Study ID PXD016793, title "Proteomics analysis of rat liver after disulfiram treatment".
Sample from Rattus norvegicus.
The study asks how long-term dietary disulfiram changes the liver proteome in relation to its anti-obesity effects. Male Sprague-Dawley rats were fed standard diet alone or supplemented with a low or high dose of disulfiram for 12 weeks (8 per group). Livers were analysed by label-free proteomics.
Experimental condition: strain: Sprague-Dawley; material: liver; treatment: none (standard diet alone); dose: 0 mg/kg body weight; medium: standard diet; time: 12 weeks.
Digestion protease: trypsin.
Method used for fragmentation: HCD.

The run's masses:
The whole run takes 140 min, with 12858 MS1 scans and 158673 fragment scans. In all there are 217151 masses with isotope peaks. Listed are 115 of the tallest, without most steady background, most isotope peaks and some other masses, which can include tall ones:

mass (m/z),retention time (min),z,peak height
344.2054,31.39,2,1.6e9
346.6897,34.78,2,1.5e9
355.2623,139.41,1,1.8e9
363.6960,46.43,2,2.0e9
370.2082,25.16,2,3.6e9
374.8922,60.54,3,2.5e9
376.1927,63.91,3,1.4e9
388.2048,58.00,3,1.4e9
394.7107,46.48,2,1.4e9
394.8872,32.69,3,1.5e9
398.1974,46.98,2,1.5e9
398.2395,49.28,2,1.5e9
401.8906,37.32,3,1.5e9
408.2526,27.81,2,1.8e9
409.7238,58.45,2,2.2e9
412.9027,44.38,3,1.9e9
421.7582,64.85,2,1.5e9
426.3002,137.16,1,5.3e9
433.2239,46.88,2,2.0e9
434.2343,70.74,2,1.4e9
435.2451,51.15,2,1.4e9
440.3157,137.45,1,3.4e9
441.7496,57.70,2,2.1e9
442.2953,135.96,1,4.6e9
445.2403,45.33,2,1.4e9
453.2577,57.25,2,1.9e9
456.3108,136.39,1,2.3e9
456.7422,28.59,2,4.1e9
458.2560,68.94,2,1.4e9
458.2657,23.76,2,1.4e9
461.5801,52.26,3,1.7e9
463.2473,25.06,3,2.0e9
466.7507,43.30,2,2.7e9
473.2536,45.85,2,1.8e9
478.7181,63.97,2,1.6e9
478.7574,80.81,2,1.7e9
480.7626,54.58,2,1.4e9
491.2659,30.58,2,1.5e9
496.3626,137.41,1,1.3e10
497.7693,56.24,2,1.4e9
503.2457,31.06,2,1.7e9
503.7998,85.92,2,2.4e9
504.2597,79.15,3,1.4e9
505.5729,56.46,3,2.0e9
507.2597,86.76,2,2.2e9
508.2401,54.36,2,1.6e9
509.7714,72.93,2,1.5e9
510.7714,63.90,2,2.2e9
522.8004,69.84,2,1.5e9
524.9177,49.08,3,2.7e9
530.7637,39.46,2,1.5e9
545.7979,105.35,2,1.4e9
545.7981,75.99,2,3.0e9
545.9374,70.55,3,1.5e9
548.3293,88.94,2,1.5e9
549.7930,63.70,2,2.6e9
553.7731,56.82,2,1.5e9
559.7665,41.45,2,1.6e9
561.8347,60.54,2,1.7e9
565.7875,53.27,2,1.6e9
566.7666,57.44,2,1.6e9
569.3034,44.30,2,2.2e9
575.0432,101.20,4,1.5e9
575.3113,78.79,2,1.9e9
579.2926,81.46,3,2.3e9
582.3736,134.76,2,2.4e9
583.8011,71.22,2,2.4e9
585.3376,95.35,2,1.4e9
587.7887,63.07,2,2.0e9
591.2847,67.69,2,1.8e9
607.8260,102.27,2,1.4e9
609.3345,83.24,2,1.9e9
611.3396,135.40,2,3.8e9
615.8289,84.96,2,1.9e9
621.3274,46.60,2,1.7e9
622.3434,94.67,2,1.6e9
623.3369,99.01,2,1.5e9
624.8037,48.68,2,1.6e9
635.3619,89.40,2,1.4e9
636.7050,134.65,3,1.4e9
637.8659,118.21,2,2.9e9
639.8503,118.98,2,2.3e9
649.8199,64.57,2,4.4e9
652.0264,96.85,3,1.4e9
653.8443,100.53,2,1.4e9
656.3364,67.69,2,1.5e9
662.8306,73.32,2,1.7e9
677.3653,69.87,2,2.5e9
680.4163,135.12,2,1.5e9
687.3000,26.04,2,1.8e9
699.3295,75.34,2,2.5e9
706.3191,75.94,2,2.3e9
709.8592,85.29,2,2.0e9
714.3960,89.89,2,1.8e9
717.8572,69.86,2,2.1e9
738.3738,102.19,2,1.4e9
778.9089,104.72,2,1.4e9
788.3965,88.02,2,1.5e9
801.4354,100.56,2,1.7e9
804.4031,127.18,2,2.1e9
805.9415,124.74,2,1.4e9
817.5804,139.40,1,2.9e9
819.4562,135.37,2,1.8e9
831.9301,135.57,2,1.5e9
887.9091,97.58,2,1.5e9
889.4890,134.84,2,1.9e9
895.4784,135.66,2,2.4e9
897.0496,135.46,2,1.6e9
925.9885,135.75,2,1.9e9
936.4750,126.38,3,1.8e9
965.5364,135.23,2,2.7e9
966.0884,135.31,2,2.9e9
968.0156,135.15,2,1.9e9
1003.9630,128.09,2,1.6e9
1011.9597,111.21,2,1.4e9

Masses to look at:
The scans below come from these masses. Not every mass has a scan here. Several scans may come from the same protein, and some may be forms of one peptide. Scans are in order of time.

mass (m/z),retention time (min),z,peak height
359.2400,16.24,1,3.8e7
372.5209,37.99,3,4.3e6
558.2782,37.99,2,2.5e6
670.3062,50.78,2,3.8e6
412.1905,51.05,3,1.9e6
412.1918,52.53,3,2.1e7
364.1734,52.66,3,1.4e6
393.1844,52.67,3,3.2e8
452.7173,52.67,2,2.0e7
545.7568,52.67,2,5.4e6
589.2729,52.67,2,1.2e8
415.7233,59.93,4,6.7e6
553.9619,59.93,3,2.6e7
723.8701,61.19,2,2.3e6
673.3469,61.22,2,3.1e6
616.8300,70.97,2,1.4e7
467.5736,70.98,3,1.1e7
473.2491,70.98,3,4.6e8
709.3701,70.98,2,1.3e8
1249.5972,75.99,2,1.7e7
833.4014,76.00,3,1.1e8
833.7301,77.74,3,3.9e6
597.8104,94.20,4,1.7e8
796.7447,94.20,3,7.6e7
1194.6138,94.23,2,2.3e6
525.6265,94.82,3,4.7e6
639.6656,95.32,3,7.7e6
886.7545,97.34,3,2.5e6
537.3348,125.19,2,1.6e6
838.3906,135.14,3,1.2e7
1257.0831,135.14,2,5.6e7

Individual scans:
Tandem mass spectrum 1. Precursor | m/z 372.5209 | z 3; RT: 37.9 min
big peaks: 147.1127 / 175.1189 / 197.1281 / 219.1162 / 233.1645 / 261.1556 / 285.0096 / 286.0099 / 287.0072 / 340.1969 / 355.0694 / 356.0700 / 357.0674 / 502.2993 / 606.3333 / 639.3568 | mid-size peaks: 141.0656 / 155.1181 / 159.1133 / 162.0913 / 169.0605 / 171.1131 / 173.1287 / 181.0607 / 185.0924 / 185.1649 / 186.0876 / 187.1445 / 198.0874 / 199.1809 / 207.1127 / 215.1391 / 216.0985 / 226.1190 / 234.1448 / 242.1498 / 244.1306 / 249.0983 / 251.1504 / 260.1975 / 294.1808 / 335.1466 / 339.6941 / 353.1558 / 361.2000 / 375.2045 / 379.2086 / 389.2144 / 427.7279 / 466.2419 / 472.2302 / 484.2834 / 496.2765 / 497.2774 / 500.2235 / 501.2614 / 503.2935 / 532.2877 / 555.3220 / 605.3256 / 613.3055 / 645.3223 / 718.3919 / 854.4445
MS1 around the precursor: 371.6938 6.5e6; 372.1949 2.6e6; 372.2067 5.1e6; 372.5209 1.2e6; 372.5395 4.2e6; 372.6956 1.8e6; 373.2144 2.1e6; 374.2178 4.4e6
Peaks accounted for:
147.1127: y1
234.1448: y2
484.2834: y4
555.3220: y5
718.3919: y6
186.0876: b2
169.0605: b2-NH3
Suggested sequence: ANDPYAHLSK
ID confidence: 0.90

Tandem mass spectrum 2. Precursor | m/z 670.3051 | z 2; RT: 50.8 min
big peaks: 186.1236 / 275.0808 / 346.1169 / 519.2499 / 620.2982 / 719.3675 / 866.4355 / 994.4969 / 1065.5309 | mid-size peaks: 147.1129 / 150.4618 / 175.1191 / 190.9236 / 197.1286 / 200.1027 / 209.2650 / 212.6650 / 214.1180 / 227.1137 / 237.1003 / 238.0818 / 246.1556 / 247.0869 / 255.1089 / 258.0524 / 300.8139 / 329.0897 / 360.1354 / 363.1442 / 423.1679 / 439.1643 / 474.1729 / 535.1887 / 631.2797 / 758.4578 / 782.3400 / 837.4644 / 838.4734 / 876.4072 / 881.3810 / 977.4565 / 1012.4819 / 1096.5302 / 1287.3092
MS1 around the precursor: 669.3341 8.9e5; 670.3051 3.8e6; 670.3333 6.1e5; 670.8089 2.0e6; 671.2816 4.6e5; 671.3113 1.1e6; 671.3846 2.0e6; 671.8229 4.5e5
Peaks accounted for:
175.1191: y1
246.1556: y2
519.2499: y5
620.2982: y6
719.3675: y7
866.4355: y8
994.4969: y9
1065.5309: y10
275.0808: b2
346.1169: b3
474.1729: b4
258.0524: b2-NH3
329.0897: b3-NH3
247.0869: a2
200.1027: int(AQ)
360.1354: int(C(cam)AQ)
Suggested sequence: NC(cam)AQFVTGSQ(deam)AR
ID confidence: 0.95

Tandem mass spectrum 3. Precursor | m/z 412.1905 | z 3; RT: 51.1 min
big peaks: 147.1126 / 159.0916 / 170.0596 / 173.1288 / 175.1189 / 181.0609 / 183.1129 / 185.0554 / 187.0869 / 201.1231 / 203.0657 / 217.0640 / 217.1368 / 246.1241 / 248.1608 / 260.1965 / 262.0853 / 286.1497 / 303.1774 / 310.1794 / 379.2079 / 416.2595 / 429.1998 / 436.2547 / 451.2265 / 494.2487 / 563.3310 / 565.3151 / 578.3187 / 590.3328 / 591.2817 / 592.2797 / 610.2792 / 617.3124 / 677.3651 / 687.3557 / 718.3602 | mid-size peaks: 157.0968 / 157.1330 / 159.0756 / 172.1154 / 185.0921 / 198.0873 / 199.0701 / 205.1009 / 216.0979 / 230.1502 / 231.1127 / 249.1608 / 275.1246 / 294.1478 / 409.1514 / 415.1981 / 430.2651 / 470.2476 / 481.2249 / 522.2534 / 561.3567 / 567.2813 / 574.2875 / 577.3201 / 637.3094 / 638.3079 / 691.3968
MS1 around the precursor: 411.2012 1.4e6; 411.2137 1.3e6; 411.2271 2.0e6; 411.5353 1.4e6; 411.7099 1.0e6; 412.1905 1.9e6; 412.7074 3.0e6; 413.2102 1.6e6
Peaks accounted for:
175.1189: y1
470.2476: y3
617.3124: y4
718.3602: y5
481.2249: y7 2+
415.1981: y6-H2O 2+
246.1241: a2
159.0916: imm. W
Suggested sequence: SWNETFH(cam)TR
ID confidence: 0.70

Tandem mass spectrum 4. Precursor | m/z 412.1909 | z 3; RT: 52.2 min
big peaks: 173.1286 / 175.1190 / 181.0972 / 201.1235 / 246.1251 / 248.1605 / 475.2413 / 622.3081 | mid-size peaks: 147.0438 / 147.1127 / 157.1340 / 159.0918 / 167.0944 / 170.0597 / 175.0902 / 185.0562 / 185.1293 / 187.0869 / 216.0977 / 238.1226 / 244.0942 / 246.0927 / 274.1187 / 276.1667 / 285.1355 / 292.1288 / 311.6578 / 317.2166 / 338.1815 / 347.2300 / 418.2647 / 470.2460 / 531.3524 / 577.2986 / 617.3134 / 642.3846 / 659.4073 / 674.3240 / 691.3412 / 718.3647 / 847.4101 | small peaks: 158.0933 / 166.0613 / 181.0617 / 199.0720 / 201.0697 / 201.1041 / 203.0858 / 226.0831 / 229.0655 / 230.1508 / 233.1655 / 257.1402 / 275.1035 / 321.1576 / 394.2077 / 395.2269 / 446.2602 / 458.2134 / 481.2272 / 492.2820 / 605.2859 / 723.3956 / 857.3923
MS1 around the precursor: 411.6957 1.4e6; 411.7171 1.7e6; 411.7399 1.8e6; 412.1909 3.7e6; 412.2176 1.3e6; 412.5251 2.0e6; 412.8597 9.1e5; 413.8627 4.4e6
Peaks accounted for:
175.1190: y1
276.1667: y2
470.2460: y3
617.3134: y4
718.3647: y5
847.4101: y6
481.2272: y7 2+
274.1187: b2
158.0933: y1-NH3
246.1251: a2
159.0918: imm. W
Suggested sequence: SWNETFH(cam)TR
ID confidence: 0.75

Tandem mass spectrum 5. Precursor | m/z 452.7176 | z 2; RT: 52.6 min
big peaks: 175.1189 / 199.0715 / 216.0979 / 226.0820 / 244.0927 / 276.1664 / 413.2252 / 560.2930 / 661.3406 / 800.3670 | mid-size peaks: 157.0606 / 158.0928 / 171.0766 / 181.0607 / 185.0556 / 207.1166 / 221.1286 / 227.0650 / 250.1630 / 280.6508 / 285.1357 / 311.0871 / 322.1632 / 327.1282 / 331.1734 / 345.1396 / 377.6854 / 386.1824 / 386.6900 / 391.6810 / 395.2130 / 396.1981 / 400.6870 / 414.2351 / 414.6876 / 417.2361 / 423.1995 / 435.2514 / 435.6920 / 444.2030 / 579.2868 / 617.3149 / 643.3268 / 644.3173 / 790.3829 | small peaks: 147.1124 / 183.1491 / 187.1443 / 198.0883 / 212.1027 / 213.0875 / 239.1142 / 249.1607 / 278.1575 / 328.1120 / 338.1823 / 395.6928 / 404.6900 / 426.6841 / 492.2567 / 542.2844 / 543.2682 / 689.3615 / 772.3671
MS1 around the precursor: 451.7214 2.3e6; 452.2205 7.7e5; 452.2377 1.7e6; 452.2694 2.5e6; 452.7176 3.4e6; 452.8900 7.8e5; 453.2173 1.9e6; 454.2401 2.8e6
Peaks accounted for:
175.1189: y1
276.1664: y2
413.2252: y3
560.2930: y4
280.6508: y4 2+
661.3406: y5
331.1734: y5 2+
790.3829: y6
395.6928: y6 2+
244.0927: b2
345.1396: b3
158.0928: y1-NH3
395.2130: y3-H2O
396.1981: y3-NH3
542.2844: y4-H2O
543.2682: y4-NH3
643.3268: y5-H2O
644.3173: y5-NH3
772.3671: y6-H2O
386.6900: y6-H2O 2+
226.0820: b2-H2O
227.0650: b2-NH3
327.1282: b3-H2O
328.1120: b3-NH3
216.0979: a2
444.2030: precursor-NH3 2+
239.1142: int(HT)
285.1357: int(FH)
386.1824: int(TFH)
Suggested sequence: NETFHTR
ID confidence: 0.99

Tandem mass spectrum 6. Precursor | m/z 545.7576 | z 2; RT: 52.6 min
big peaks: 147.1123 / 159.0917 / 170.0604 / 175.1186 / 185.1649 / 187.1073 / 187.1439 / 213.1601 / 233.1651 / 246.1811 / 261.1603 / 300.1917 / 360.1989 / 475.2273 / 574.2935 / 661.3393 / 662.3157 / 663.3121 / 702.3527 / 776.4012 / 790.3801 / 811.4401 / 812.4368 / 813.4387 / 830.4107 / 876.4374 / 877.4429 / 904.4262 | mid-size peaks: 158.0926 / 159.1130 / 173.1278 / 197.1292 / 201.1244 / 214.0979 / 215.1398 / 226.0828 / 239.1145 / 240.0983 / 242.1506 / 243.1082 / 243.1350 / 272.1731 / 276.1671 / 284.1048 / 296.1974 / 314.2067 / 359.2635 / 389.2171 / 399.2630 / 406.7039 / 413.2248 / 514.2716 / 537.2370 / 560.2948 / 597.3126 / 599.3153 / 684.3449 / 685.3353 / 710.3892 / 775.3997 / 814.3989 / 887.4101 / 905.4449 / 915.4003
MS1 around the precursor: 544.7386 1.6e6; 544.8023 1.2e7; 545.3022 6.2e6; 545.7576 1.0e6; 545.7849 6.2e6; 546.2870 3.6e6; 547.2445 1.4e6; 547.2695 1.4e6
Against scan 5, the neutral mass is about 186.08 Da heavier. The two peak together, so the shorter may have broken off the longer in the ion source. Recurring here: that scan's y1, y2, y3, y4, y5 and y6.
Peaks accounted for:
175.1186: y1
276.1671: y2
413.2248: y3
560.2948: y4
661.3393: y5
790.3801: y6
904.4262: y7
158.0926: y1-NH3
887.4101: y7-NH3
284.1048: b2-NH3
537.2370: precursor-NH3 2+
159.0917: imm. W
Suggested sequence: WNETFHTR
ID confidence: 0.98

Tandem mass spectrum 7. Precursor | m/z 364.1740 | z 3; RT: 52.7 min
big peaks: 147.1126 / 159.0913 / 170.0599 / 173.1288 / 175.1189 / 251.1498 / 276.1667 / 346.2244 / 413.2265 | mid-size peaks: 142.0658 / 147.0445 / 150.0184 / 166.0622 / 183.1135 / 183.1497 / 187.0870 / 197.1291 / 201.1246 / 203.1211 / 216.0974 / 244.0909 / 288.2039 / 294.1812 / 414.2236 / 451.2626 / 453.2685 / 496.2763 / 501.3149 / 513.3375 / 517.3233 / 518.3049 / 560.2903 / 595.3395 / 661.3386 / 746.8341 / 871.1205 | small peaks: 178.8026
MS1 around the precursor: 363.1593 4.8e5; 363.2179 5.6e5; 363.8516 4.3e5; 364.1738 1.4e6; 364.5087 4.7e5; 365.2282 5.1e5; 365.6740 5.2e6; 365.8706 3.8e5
Same neutral mass as scan 6, in a different charge state and at about the same time. Shared peaks include that scan's y1, y2, y3, y4 and y5.
Peaks accounted for:
175.1189: y1
276.1667: y2
413.2265: y3
560.2903: y4
661.3386: y5
159.0913: imm. W
Suggested sequence: WNETFHTR
ID confidence: 0.99

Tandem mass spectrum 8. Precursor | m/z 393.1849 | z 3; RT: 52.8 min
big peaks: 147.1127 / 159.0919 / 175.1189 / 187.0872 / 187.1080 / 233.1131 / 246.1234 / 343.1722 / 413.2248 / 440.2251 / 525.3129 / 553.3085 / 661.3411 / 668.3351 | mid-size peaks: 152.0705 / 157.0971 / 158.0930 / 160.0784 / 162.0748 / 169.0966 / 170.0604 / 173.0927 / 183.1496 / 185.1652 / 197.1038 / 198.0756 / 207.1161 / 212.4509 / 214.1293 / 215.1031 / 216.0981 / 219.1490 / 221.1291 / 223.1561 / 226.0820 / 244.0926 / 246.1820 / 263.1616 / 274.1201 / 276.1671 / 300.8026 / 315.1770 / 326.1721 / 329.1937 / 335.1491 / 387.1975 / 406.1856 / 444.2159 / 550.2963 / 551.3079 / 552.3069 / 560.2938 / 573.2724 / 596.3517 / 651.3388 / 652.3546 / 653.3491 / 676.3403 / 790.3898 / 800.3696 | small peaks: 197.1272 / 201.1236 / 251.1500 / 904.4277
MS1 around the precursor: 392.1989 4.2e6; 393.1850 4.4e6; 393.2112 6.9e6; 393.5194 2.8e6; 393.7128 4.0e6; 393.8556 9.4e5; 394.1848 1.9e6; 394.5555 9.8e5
Relative to scan 6, this peptide measures about 87.03 Da heavier. The two peak together, so the shorter may have broken off the longer in the ion source. Shared peaks include that scan's y1, y2, y3, y4, y5, y6 and y7.
Peaks accounted for:
175.1189: y1
276.1671: y2
413.2248: y3
207.1161: y3 2+
560.2938: y4
661.3411: y5
790.3898: y6
904.4277: y7
274.1201: b2
158.0930: y1-NH3
246.1234: a2
159.0919: imm. W
Suggested sequence: SWNETFHTR
ID confidence: 0.99

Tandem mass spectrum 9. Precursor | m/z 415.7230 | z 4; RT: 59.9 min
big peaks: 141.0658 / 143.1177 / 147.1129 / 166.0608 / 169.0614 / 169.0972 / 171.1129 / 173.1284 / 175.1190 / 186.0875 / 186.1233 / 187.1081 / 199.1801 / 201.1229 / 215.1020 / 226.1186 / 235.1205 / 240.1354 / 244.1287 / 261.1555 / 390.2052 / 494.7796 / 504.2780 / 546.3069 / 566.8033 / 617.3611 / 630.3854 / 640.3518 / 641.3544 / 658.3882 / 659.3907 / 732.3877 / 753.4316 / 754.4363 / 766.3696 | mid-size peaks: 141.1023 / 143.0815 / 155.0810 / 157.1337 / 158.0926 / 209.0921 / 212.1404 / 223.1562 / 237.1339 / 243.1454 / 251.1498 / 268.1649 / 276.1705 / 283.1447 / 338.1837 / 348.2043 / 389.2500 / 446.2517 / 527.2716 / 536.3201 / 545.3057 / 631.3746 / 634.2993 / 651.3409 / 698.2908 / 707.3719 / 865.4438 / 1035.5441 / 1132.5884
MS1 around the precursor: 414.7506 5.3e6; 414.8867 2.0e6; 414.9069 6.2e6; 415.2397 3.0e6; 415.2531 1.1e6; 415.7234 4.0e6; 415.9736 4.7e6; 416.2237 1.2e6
Peaks accounted for:
147.1129: y1
261.1555: y2
389.2500: y3
536.3201: y4
651.3409: y5
766.3696: y6
865.4438: y7
1035.5441: y9
1132.5884: y10
566.8033: y10 2+
186.0875: b2
243.1454: y2-H2O
244.1287: y2-NH3
169.0614: b2-NH3
158.0926: a2
Suggested sequence: ANVDKPGLVDDFKNK
ID confidence: 0.99

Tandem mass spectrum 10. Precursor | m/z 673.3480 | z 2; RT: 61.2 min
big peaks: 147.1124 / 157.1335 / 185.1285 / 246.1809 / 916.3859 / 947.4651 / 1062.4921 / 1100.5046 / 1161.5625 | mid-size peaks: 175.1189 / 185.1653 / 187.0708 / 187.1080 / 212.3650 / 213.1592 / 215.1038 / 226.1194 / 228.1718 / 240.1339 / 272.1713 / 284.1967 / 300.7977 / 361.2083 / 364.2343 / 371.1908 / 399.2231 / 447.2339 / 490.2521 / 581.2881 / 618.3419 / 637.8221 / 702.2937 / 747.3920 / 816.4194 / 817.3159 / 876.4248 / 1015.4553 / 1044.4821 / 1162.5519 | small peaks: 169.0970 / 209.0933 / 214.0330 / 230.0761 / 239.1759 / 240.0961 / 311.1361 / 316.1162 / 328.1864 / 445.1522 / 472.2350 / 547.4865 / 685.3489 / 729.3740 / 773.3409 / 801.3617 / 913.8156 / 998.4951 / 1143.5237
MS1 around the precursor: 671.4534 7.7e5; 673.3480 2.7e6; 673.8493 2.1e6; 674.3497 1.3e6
Peaks accounted for:
147.1124: y1
246.1809: y2
361.2083: y3
490.2521: y4
618.3419: y5
747.3920: y6
876.4248: y7
947.4651: y8
1062.4921: y9
1161.5625: y10
581.2881: y10 2+
637.8221: y11 2+
185.1285: b2
284.1967: b3
399.2231: b4
1100.5046: b10
228.1718: y2-H2O
472.2350: y4-H2O
729.3740: y6-H2O
1044.4821: y9-H2O
157.1335: a2
185.1653: int(LV-CO)
187.0708: int(DA)
187.1080: int(VD-CO)
213.1592: int(LV)
215.1038: int(VD)
316.1162: int(DAE)
328.1864: int(LVD)
445.1522: int(DAEE)
Suggested sequence: ALVDAEEKEDVK
ID confidence: 0.99

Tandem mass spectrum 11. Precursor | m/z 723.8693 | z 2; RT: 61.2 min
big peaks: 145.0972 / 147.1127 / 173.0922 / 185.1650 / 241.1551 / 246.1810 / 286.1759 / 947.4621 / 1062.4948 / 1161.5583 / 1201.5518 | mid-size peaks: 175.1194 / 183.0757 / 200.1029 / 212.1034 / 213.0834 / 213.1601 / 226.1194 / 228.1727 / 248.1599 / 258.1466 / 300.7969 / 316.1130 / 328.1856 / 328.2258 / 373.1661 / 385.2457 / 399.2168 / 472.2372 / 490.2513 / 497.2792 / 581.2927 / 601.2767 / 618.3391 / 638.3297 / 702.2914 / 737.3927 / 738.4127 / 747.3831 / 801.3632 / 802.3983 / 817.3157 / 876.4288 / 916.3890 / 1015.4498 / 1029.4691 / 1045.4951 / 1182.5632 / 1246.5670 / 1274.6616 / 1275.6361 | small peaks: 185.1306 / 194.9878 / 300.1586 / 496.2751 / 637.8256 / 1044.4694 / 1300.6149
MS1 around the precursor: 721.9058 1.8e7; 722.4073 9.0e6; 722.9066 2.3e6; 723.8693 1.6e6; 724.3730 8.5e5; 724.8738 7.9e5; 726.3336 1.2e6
Relative to scan 10, this peptide measures about 101.04 Da heavier. The two peak together, so the shorter may have broken off the longer in the ion source. The peaks in common include that scan's y5, y6, y7, y8, y9, y10, y10 2+ and y11 2+. Moved by the same mass: scan 10's b2 to 286.1759 (b3 here), b3 to 385.2457 (b4 here), b10 to 1201.5518 (b11 here).
Peaks accounted for:
147.1127: y1
246.1810: y2
490.2513: y4
618.3391: y5
747.3831: y6
876.4288: y7
947.4621: y8
1062.4948: y9
1161.5583: y10
581.2927: y10 2+
1274.6616: y11
637.8256: y11 2+
173.0922: b2
286.1759: b3
385.2457: b4
1201.5518: b11
601.2767: b11 2+
1300.6149: b12
472.2372: y4-H2O
1044.4694: y9-H2O
145.0972: a2
185.1650: int(LV-CO)
213.1601: int(LV)
258.1466: int(EK)
316.1130: int(DAE)
328.1856: int(LVD)
638.3297: y11 2+ isotope
Suggested sequence: TALVDAEEKEDVK
ID confidence: 0.99

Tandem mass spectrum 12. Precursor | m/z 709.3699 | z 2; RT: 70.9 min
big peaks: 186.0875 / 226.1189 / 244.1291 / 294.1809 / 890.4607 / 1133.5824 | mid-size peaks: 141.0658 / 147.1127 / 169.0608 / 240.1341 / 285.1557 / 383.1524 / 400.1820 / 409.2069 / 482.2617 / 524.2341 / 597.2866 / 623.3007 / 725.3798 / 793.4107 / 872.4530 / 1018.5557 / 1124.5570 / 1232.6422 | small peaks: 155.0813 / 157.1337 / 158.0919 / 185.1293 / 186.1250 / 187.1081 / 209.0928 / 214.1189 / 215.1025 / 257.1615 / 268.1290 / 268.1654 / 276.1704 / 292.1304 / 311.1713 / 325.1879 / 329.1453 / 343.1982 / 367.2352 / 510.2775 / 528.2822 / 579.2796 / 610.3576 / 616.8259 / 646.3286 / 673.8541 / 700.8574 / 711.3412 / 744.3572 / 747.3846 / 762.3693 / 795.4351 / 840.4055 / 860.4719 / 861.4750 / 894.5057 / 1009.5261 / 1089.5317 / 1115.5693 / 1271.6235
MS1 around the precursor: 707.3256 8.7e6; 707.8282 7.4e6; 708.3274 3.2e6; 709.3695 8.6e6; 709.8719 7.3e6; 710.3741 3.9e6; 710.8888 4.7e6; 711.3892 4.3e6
Compared with scan 9, the neutral mass is about 242.14 Da lighter. The peaks in common include scan 9's b2 and y1. Moved by the same mass: scan 9's y4 to 294.1809 (y2 here), y5 to 409.2069 (y3 here), y6 to 524.2341 (y4 here), y7 to 623.3007 (y5 here), y9 to 793.4107 (y7 here).
Peaks accounted for:
147.1127: y1
294.1809: y2
409.2069: y3
524.2341: y4
623.3007: y5
793.4107: y7
890.4607: y8
1018.5557: y9
1133.5824: y10
1232.6422: y11
616.8259: y11 2+
673.8541: y12 2+
186.0875: b2
285.1557: b3
400.1820: b4
528.2822: b5
795.4351: b8
894.5057: b9
1009.5261: b10
1124.5570: b11
1271.6235: b12
276.1704: y2-H2O
872.4530: y8-H2O
1115.5693: y10-H2O
169.0608: b2-NH3
268.1290: b3-NH3
383.1524: b4-NH3
158.0919: a2
257.1615: a3
700.8574: precursor-NH3 2+
155.0813: int(PG)
186.1250: int(NV-CO)
187.1081: int(VD-CO)
214.1189: int(NV)
215.1025: int(VD)
244.1291: int(DK)
268.1654: int(PGL)
329.1453: int(NVD)
343.1982: int(VDK)
367.2352: int(PGLV)
482.2617: int(PGLVD)
597.2866: int(PGLVDD)
Suggested sequence: ANVDKPGLVDDFK
ID confidence: 0.99

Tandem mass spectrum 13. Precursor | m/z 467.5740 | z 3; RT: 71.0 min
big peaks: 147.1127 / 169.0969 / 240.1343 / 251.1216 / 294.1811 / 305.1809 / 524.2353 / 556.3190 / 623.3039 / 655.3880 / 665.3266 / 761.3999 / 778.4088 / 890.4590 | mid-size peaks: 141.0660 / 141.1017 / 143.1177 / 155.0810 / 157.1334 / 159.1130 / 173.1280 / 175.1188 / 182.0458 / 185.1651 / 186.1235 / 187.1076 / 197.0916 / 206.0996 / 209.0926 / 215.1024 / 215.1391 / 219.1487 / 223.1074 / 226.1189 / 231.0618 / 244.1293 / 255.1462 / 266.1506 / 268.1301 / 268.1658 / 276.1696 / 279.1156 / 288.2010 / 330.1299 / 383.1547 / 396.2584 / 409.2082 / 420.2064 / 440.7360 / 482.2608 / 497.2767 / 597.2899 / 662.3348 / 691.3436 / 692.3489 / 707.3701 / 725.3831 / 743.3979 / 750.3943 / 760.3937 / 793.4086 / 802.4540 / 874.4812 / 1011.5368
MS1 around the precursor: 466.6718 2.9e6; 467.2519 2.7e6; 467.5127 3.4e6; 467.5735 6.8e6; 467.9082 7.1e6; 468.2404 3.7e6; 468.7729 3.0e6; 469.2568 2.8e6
Relative to scan 12, the neutral mass is about 17.03 Da lighter. Shared peaks include that scan's y1, y2, y3, y4, y5, y7 and y8. Moved by the same mass: that scan's b3 to 268.1301, b4 to 383.1547, b8 to 778.4088.
Peaks accounted for:
147.1127: y1
294.1811: y2
409.2082: y3
524.2353: y4
623.3039: y5
793.4086: y7
890.4590: y8
268.1301: b3
383.1547: b4
665.3266: b7
778.4088: b8
276.1696: y2-H2O
760.3937: b8-H2O
141.0660: a2
240.1343: a3
155.0810: int(PG)
169.0969: int(N(-nh3)V-CO)
187.1076: int(VD-CO)
197.0916: int(N(-nh3)V)
215.1024: int(VD)
231.0618: int(DD)
244.1293: int(DK)
268.1658: int(PGL)
330.1299: int(VDD)
396.2584: int(KPGL)
482.2608: int(PGLVD)
597.2899: int(PGLVDD)
Suggested sequence: AN(-nh3)VDKPGLVDDFK
ID confidence: 0.70

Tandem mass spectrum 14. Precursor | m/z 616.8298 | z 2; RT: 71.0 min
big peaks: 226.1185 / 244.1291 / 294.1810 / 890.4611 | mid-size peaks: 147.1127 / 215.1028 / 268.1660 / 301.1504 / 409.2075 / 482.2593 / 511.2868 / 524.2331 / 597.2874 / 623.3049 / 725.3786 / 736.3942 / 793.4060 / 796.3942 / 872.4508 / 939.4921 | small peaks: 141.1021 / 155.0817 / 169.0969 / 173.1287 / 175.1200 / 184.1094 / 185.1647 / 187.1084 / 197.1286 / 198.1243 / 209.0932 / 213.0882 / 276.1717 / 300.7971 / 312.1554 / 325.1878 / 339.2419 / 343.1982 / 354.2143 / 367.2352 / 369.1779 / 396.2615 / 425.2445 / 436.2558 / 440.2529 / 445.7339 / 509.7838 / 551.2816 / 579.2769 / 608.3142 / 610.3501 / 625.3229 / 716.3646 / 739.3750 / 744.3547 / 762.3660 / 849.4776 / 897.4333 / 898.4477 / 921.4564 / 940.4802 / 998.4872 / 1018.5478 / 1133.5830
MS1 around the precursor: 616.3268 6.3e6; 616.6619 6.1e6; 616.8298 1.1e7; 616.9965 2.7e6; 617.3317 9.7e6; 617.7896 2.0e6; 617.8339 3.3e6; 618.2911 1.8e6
Against scan 12, this peptide measures about 185.08 Da lighter. Shared peaks include that scan's y2, y3, y4, y5, y7, y8, y9 and y10. Moved by the same mass: scan 12's b4 to 215.1028 (b2 here), b5 to 343.1982 (b3 here), b8 to 610.3501 (b6 here), b11 to 939.4921 (b9 here).
Peaks accounted for:
147.1127: y1
294.1810: y2
409.2075: y3
524.2331: y4
623.3049: y5
312.1554: y5 2+
736.3942: y6
793.4060: y7
890.4611: y8
445.7339: y8 2+
1018.5478: y9
509.7838: y9 2+
1133.5830: y10
215.1028: b2
343.1982: b3
440.2529: b4
610.3501: b6
939.4921: b9
276.1717: y2-H2O
872.4508: y8-H2O
325.1878: b3-H2O
921.4564: b9-H2O
187.1084: a2
608.3142: precursor-NH3 2+
155.0817: int(PG)
244.1291: int(DK)
268.1660: int(PGL)
367.2352: int(PGLV)
396.2615: int(KPGL)
482.2593: int(PGLVD)
597.2874: int(PGLVDD)
Suggested sequence: VDKPGLVDDFK
ID confidence: 0.99

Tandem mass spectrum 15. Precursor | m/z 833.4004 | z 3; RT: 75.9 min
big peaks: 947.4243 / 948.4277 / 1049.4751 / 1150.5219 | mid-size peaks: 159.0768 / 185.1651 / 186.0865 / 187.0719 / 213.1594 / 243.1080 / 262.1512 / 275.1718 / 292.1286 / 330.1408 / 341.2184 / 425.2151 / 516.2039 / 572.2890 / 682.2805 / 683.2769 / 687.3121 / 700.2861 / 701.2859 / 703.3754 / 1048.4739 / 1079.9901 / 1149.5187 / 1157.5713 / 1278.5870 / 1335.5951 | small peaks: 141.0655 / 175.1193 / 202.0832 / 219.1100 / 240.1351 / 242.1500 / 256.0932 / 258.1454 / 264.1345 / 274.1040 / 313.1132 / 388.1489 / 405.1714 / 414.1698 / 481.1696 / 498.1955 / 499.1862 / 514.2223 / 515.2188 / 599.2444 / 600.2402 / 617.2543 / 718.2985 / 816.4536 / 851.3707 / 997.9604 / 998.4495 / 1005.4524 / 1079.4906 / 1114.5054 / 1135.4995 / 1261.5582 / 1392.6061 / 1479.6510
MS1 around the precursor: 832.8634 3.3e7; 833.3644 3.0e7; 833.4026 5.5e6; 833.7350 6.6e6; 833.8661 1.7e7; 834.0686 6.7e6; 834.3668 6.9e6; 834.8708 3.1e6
Peaks accounted for:
275.1718: y2
703.3754: y7
816.4536: y8
1157.5713: y11
997.9604: y17 2+
1079.4906: y18 2+
213.1594: b2
341.2184: b3
258.1454: y2-NH3
185.1651: a2
1079.9901: y18 2+ isotope
Suggested sequence: VLQYYQEC(cam)EKPEDLGSANVQK
ID confidence: 0.90
Probable second peptide in the scan: GESGGQTTPYDFYSR (2+, m/z 832.87): y1 175.1193, b2 187.0719, y2 262.1512, b3 274.1040, b5 388.1489, y3 425.2151, b6 516.2039, b7 617.2543, y5 687.3121, b8 718.2985, y7 947.4243, y8 1048.4739, y9 1149.5187

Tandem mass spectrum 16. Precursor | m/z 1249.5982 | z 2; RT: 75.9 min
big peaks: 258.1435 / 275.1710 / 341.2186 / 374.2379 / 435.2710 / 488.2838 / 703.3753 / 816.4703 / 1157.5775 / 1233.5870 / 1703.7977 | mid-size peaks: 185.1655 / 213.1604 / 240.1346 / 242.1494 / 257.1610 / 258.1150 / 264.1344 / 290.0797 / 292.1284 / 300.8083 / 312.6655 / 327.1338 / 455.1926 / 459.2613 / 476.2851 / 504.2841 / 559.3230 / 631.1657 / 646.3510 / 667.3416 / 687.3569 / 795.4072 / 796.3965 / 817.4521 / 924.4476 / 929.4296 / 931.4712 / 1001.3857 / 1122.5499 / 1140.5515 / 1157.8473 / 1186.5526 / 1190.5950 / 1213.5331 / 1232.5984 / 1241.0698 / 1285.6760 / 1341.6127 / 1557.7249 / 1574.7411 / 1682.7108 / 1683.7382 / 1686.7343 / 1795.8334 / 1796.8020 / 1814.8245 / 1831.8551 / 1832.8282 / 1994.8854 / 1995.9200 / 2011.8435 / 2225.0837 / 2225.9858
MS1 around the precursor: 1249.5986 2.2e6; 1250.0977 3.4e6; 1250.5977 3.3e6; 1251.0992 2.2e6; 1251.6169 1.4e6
The same neutral mass as scan 15, in a different charge state and at about the same time. The peaks in common include that scan's b2, b3, y2, y7, y8 and y11.
Peaks accounted for:
275.1710: y2
374.2379: y3
488.2838: y4
559.3230: y5
646.3510: y6
703.3753: y7
816.4703: y8
931.4712: y9
1157.5775: y11
1285.6760: y12
1574.7411: y14
1703.7977: y15
1831.8551: y16
1994.8854: y17
213.1604: b2
341.2186: b3
504.2841: b4
667.3416: b5
795.4072: b6
924.4476: b7
1213.5331: b9
1341.6127: b10
1682.7108: b13
1795.8334: b14
257.1610: y2-H2O
258.1435: y2-NH3
1140.5515: y11-NH3
1557.7249: y14-NH3
1686.7343: y15-NH3
1814.8245: y16-NH3
185.1655: a2
476.2851: a4
1241.0698: precursor-NH3 2+
242.1494: int(LQ)
264.1344: int(QY-CO)
290.0797: int(EC(cam))
292.1284: int(QY)
327.1338: int(YY)
455.1926: int(QYY)
Suggested sequence: VLQYYQEC(cam)EKPEDLGSANVQK
ID confidence: 0.99

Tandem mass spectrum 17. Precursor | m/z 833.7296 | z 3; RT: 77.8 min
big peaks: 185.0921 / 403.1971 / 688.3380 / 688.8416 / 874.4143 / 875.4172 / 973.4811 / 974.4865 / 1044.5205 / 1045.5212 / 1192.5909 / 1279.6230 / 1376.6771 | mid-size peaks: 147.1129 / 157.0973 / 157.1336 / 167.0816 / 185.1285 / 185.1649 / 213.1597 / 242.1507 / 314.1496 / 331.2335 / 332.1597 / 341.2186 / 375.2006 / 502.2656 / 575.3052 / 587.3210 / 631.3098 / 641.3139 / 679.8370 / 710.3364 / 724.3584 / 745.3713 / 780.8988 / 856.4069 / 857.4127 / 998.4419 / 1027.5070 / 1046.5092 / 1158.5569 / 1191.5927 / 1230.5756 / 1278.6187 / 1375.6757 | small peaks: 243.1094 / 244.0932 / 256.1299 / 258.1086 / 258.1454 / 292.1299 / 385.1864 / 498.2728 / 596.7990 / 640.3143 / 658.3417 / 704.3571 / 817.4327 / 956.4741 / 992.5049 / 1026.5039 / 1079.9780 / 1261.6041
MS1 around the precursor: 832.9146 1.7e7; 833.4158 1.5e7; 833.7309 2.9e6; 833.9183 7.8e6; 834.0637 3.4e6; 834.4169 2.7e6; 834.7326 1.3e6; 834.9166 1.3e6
Peaks accounted for:
147.1129: y1
704.3571: y7
817.4327: y8
1158.5569: y11
998.4419: y17 2+
1079.9780: y18 2+
213.1597: b2
341.2186: b3
258.1454: y2-NH3
185.1649: a2
Suggested sequence: VLQYYQEC(cam)EKPEDLGSAN(deam)VQK
ID confidence: 0.45
Other possibilities: VLQYYQEC(cam)EKPEDLGSANVQ(deam)K - 0.40

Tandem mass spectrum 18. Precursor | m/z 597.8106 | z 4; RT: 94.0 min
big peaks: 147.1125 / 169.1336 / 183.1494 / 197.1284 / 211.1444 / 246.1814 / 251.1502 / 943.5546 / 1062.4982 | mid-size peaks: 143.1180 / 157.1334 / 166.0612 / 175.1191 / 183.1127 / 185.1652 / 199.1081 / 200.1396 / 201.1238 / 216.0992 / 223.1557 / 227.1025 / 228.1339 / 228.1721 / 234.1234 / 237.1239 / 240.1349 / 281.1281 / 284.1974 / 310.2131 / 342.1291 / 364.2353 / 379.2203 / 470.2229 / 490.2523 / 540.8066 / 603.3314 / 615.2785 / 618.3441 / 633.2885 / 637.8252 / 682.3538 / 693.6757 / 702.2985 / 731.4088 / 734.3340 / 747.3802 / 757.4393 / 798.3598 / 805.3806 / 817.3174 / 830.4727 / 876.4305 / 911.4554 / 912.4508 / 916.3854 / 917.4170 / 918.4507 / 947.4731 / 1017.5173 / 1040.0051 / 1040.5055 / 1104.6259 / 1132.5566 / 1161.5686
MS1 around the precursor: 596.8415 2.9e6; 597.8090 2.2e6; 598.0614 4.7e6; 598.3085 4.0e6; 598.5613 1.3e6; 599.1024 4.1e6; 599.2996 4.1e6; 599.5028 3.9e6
Against scan 11, the neutral mass is about 941.49 Da heavier. Recurring here: that scan's y4, y5, y6, y7, y8, y9, y10 and y11 2+.
Peaks accounted for:
147.1125: y1
246.1814: y2
490.2523: y4
618.3441: y5
747.3802: y6
876.4305: y7
947.4731: y8
1062.4982: y9
1161.5686: y10
637.8252: y11 2+
1040.0051: y18 2+
693.6757: y18 3+
211.1444: b2
310.2131: b3
228.1721: y2-H2O
918.4507: y16-NH3 2+
183.1494: a2
284.1974: int(ALV)
342.1291: int(PED)
470.2229: int(PEDK)
633.2885: int(PEDKY)
734.3340: int(PEDKYT)
1040.5055: y18 2+ isotope
Suggested sequence: IPVPEDKYTALVDAEEKEDVK
ID confidence: 0.99

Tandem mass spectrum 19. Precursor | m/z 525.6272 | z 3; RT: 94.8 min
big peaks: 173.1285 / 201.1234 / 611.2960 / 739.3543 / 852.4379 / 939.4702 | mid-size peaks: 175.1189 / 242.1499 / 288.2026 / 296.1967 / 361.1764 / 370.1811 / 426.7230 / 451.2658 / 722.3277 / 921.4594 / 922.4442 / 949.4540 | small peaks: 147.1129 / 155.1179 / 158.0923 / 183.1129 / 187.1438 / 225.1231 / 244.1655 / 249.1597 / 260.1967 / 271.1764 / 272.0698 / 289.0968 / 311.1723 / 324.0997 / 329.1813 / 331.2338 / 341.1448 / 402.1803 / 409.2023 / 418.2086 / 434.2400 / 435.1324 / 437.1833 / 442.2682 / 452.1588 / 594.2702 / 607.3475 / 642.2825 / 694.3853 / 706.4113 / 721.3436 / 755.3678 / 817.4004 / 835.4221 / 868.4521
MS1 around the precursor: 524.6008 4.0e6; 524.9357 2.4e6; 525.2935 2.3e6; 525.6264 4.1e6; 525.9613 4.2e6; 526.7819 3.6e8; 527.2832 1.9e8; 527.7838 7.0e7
Peaks accounted for: none made
Suggested sequence: no peptide assigned

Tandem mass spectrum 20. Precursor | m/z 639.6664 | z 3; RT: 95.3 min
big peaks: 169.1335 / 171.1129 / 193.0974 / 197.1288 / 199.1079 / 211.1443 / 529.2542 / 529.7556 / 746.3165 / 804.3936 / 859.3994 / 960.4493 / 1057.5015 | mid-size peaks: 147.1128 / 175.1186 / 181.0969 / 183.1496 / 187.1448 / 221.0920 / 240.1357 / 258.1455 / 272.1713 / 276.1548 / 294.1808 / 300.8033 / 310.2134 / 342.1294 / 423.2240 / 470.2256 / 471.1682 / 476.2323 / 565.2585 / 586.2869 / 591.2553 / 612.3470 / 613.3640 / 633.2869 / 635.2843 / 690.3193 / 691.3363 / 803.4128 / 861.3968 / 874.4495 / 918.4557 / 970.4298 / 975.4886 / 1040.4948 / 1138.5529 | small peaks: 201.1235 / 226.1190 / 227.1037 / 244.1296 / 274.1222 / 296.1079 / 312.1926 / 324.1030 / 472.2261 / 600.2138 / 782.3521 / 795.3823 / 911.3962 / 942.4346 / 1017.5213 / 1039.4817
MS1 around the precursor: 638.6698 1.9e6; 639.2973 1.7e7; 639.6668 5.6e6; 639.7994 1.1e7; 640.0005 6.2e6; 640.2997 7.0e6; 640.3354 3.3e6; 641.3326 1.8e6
Against scan 18, this peptide measures about 471.24 Da lighter. Shared peaks include that scan's b2, b3 and y1. Shifted by that mass, divided by the ion's charge: scan 18's y8 to 476.2323 (y4 here), y9 to 591.2553 (y5 here), y10 to 690.3193 (y6 here), y18 2+ to 804.3936 (y14 2+ here).
Peaks accounted for:
147.1128: y1
276.1548: y2
476.2323: y4
591.2553: y5
690.3193: y6
803.4128: y7
874.4495: y8
975.4886: y9
1138.5529: y10
691.3363: y12 2+
804.3936: y14 2+
211.1443: b2
310.2134: b3
258.1455: y2-H2O
795.3823: y14-H2O 2+
183.1496: a2
294.1808: int(PVP)
342.1294: int(PED)
423.2240: int(PVPE)
470.2256: int(PEDK)
633.2869: int(PEDKY)
Suggested sequence: IPVPEDKYTALVDAEEK
ID confidence: 0.99

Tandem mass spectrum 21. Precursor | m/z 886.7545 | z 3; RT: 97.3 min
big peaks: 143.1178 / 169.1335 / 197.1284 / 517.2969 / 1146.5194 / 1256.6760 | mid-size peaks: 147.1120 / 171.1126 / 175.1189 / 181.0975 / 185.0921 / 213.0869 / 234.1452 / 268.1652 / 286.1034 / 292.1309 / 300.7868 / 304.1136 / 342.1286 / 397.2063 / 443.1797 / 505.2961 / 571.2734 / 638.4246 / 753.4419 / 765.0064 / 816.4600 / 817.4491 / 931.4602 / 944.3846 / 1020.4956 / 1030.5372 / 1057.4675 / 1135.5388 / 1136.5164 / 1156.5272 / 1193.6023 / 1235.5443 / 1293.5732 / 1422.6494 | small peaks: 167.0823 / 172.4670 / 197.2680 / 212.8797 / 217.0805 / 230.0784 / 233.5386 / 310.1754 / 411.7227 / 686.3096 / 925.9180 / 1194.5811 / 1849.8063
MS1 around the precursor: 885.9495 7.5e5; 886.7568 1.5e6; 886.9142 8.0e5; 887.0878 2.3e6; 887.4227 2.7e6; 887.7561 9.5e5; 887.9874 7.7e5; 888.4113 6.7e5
Peaks accounted for:
147.1120: y1
310.1754: y2
397.2063: y3
571.2734: y5
686.3096: y6
944.3846: y8
1057.4675: y9
1156.5272: y10
1293.5732: y11
1422.6494: y12
1146.5194: y20 2+
171.1126: b2
268.1652: b3
1235.5443: y22-H2O 2+
143.1178: a2
342.1286: int(PDE)
443.1797: int(PDET)
Suggested sequence: AVPVPDETGLEQEHVLEEDSSSYK
ID confidence: 0.99

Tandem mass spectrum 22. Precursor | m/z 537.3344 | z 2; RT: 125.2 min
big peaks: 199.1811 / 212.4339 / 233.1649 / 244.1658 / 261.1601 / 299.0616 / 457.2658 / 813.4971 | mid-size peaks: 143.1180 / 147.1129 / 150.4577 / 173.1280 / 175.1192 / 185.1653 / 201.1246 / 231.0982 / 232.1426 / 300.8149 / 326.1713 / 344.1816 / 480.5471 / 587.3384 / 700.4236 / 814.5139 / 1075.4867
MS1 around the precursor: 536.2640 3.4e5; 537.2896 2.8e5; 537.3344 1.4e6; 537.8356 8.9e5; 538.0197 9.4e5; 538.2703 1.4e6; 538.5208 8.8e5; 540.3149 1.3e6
Peaks accounted for:
147.1129: y1
244.1658: y2
587.3384: y5
700.4236: y6
261.1601: b2
233.1649: a2
231.0982: int(TE)
326.1713: int(ITE-H2O)
344.1816: int(ITE)
457.2658: int(LITE)
Suggested sequence: FLLITEIPK
ID confidence: 0.95

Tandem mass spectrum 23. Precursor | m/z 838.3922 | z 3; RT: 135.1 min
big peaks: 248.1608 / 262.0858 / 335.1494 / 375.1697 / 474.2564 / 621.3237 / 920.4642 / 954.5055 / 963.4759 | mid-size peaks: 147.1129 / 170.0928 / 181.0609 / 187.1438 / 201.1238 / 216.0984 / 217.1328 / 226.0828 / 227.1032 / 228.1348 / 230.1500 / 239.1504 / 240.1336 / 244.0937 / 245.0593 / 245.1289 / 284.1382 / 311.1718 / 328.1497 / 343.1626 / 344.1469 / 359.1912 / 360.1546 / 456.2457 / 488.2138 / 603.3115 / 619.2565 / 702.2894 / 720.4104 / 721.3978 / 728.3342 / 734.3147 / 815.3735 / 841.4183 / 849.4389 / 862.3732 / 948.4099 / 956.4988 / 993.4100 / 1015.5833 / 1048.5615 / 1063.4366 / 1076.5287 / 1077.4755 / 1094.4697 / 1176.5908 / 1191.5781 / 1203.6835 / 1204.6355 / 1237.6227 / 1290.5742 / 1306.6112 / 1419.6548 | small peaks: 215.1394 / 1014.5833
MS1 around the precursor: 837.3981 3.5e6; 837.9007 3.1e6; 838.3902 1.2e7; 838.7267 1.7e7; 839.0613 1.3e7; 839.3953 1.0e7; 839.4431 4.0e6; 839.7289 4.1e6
Peaks accounted for:
147.1129: y1
248.1608: y2
474.2564: y4
621.3237: y5
311.1718: y5 2+
849.4389: y7
963.4759: y8
1191.5781: y10
1306.6112: y11
262.0858: b2
375.1697: b3
734.3147: b6
862.3732: b7
993.4100: b8
1094.4697: b9
230.1500: y2-H2O
359.1912: y3-H2O
456.2457: y4-H2O
603.3115: y5-H2O
245.0593: b2-NH3
187.1438: int(TI-CO)
215.1394: int(TI)
216.0984: int(DQ-CO)
217.1328: int(PF-CO)
227.1032: int(PE)
228.1348: int(LN)
244.0937: int(DQ)
245.1289: int(PF)
328.1497: int(PET)
343.1626: int(DLN)
344.1469: int(IDD)
360.1546: int(PFD)
488.2138: int(PFDQ)
619.2565: int(PFDQM)
Suggested sequence: NM(ox)IPFDQMTIDDLNEVFPETK
ID confidence: 0.99

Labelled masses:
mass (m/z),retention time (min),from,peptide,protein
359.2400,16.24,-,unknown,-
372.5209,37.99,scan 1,ANDPYAHLSK,Abcf1
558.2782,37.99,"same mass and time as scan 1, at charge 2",ANDPYAHLSK,Abcf1
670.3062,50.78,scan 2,NC(cam)AQFVTGSQ(deam)AR,Atp5pd
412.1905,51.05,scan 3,SWNETFH(cam)TR (uncertain),"Atp5pd, if the peptide is right"
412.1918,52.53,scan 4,SWNETFH(cam)TR (uncertain),"Atp5pd, if the peptide is right"
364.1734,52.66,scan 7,WNETFHTR,Atp5pd
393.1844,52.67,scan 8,SWNETFHTR,Atp5pd
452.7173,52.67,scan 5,NETFHTR,Atp5pd
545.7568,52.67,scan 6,WNETFHTR,Atp5pd
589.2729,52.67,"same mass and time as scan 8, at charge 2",SWNETFHTR,Atp5pd
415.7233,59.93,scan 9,ANVDKPGLVDDFKNK,Atp5pd
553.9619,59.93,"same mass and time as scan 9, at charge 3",ANVDKPGLVDDFKNK,Atp5pd
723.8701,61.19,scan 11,TALVDAEEKEDVK,Atp5pd
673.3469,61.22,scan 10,ALVDAEEKEDVK,Atp5pd
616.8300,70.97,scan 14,VDKPGLVDDFK,Atp5pd
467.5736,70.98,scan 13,AN(-nh3)VDKPGLVDDFK (uncertain),"Atp5pd, if the peptide is right"
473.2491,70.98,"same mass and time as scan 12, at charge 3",ANVDKPGLVDDFK,Atp5pd
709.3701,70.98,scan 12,ANVDKPGLVDDFK,Atp5pd
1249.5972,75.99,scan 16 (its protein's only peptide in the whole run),VLQYYQEC(cam)EKPEDLGSANVQK,Mtch2 (rests on one peptide)
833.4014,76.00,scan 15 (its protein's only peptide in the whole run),VLQYYQEC(cam)EKPEDLGSANVQK,Mtch2 (rests on one peptide)
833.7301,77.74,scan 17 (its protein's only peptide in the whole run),VLQYYQEC(cam)EKPEDLGSAN(deam)VQK (site uncertain),Mtch2 (rests on one peptide)
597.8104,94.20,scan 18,IPVPEDKYTALVDAEEKEDVK,Atp5pd
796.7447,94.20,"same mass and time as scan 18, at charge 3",IPVPEDKYTALVDAEEKEDVK,Atp5pd
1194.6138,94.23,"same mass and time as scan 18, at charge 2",IPVPEDKYTALVDAEEKEDVK,Atp5pd
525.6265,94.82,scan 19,unknown,-
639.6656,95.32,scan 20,IPVPEDKYTALVDAEEK,Atp5pd
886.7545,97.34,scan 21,AVPVPDETGLEQEHVLEEDSSSYK,Casp8
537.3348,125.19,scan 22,FLLITEIPK,Casp8
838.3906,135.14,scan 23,NM(ox)IPFDQMTIDDLNEVFPETK,Atp5pd
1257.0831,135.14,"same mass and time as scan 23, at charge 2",NM(ox)IPFDQMTIDDLNEVFPETK,Atp5pd

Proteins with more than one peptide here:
- Scans 2, 5, 6, 7, 8, 9, 10, 11, 12, 14, 18, 20 and 23: 12 peptides of ATP synthase peripheral stalk subunit d, mitochondrial (Atp5pd, P31399). These scans cover residues 33-41, 59-73, 79-111 and 124-144 of its 161 residues. Scans 3, 4 and 13 may belong here too.
- Scans 21 and 22: 2 peptides of Caspase-8 (Casp8, Q9JHX4). These scans cover residues 122-130 and 370-393 of its 482 residues.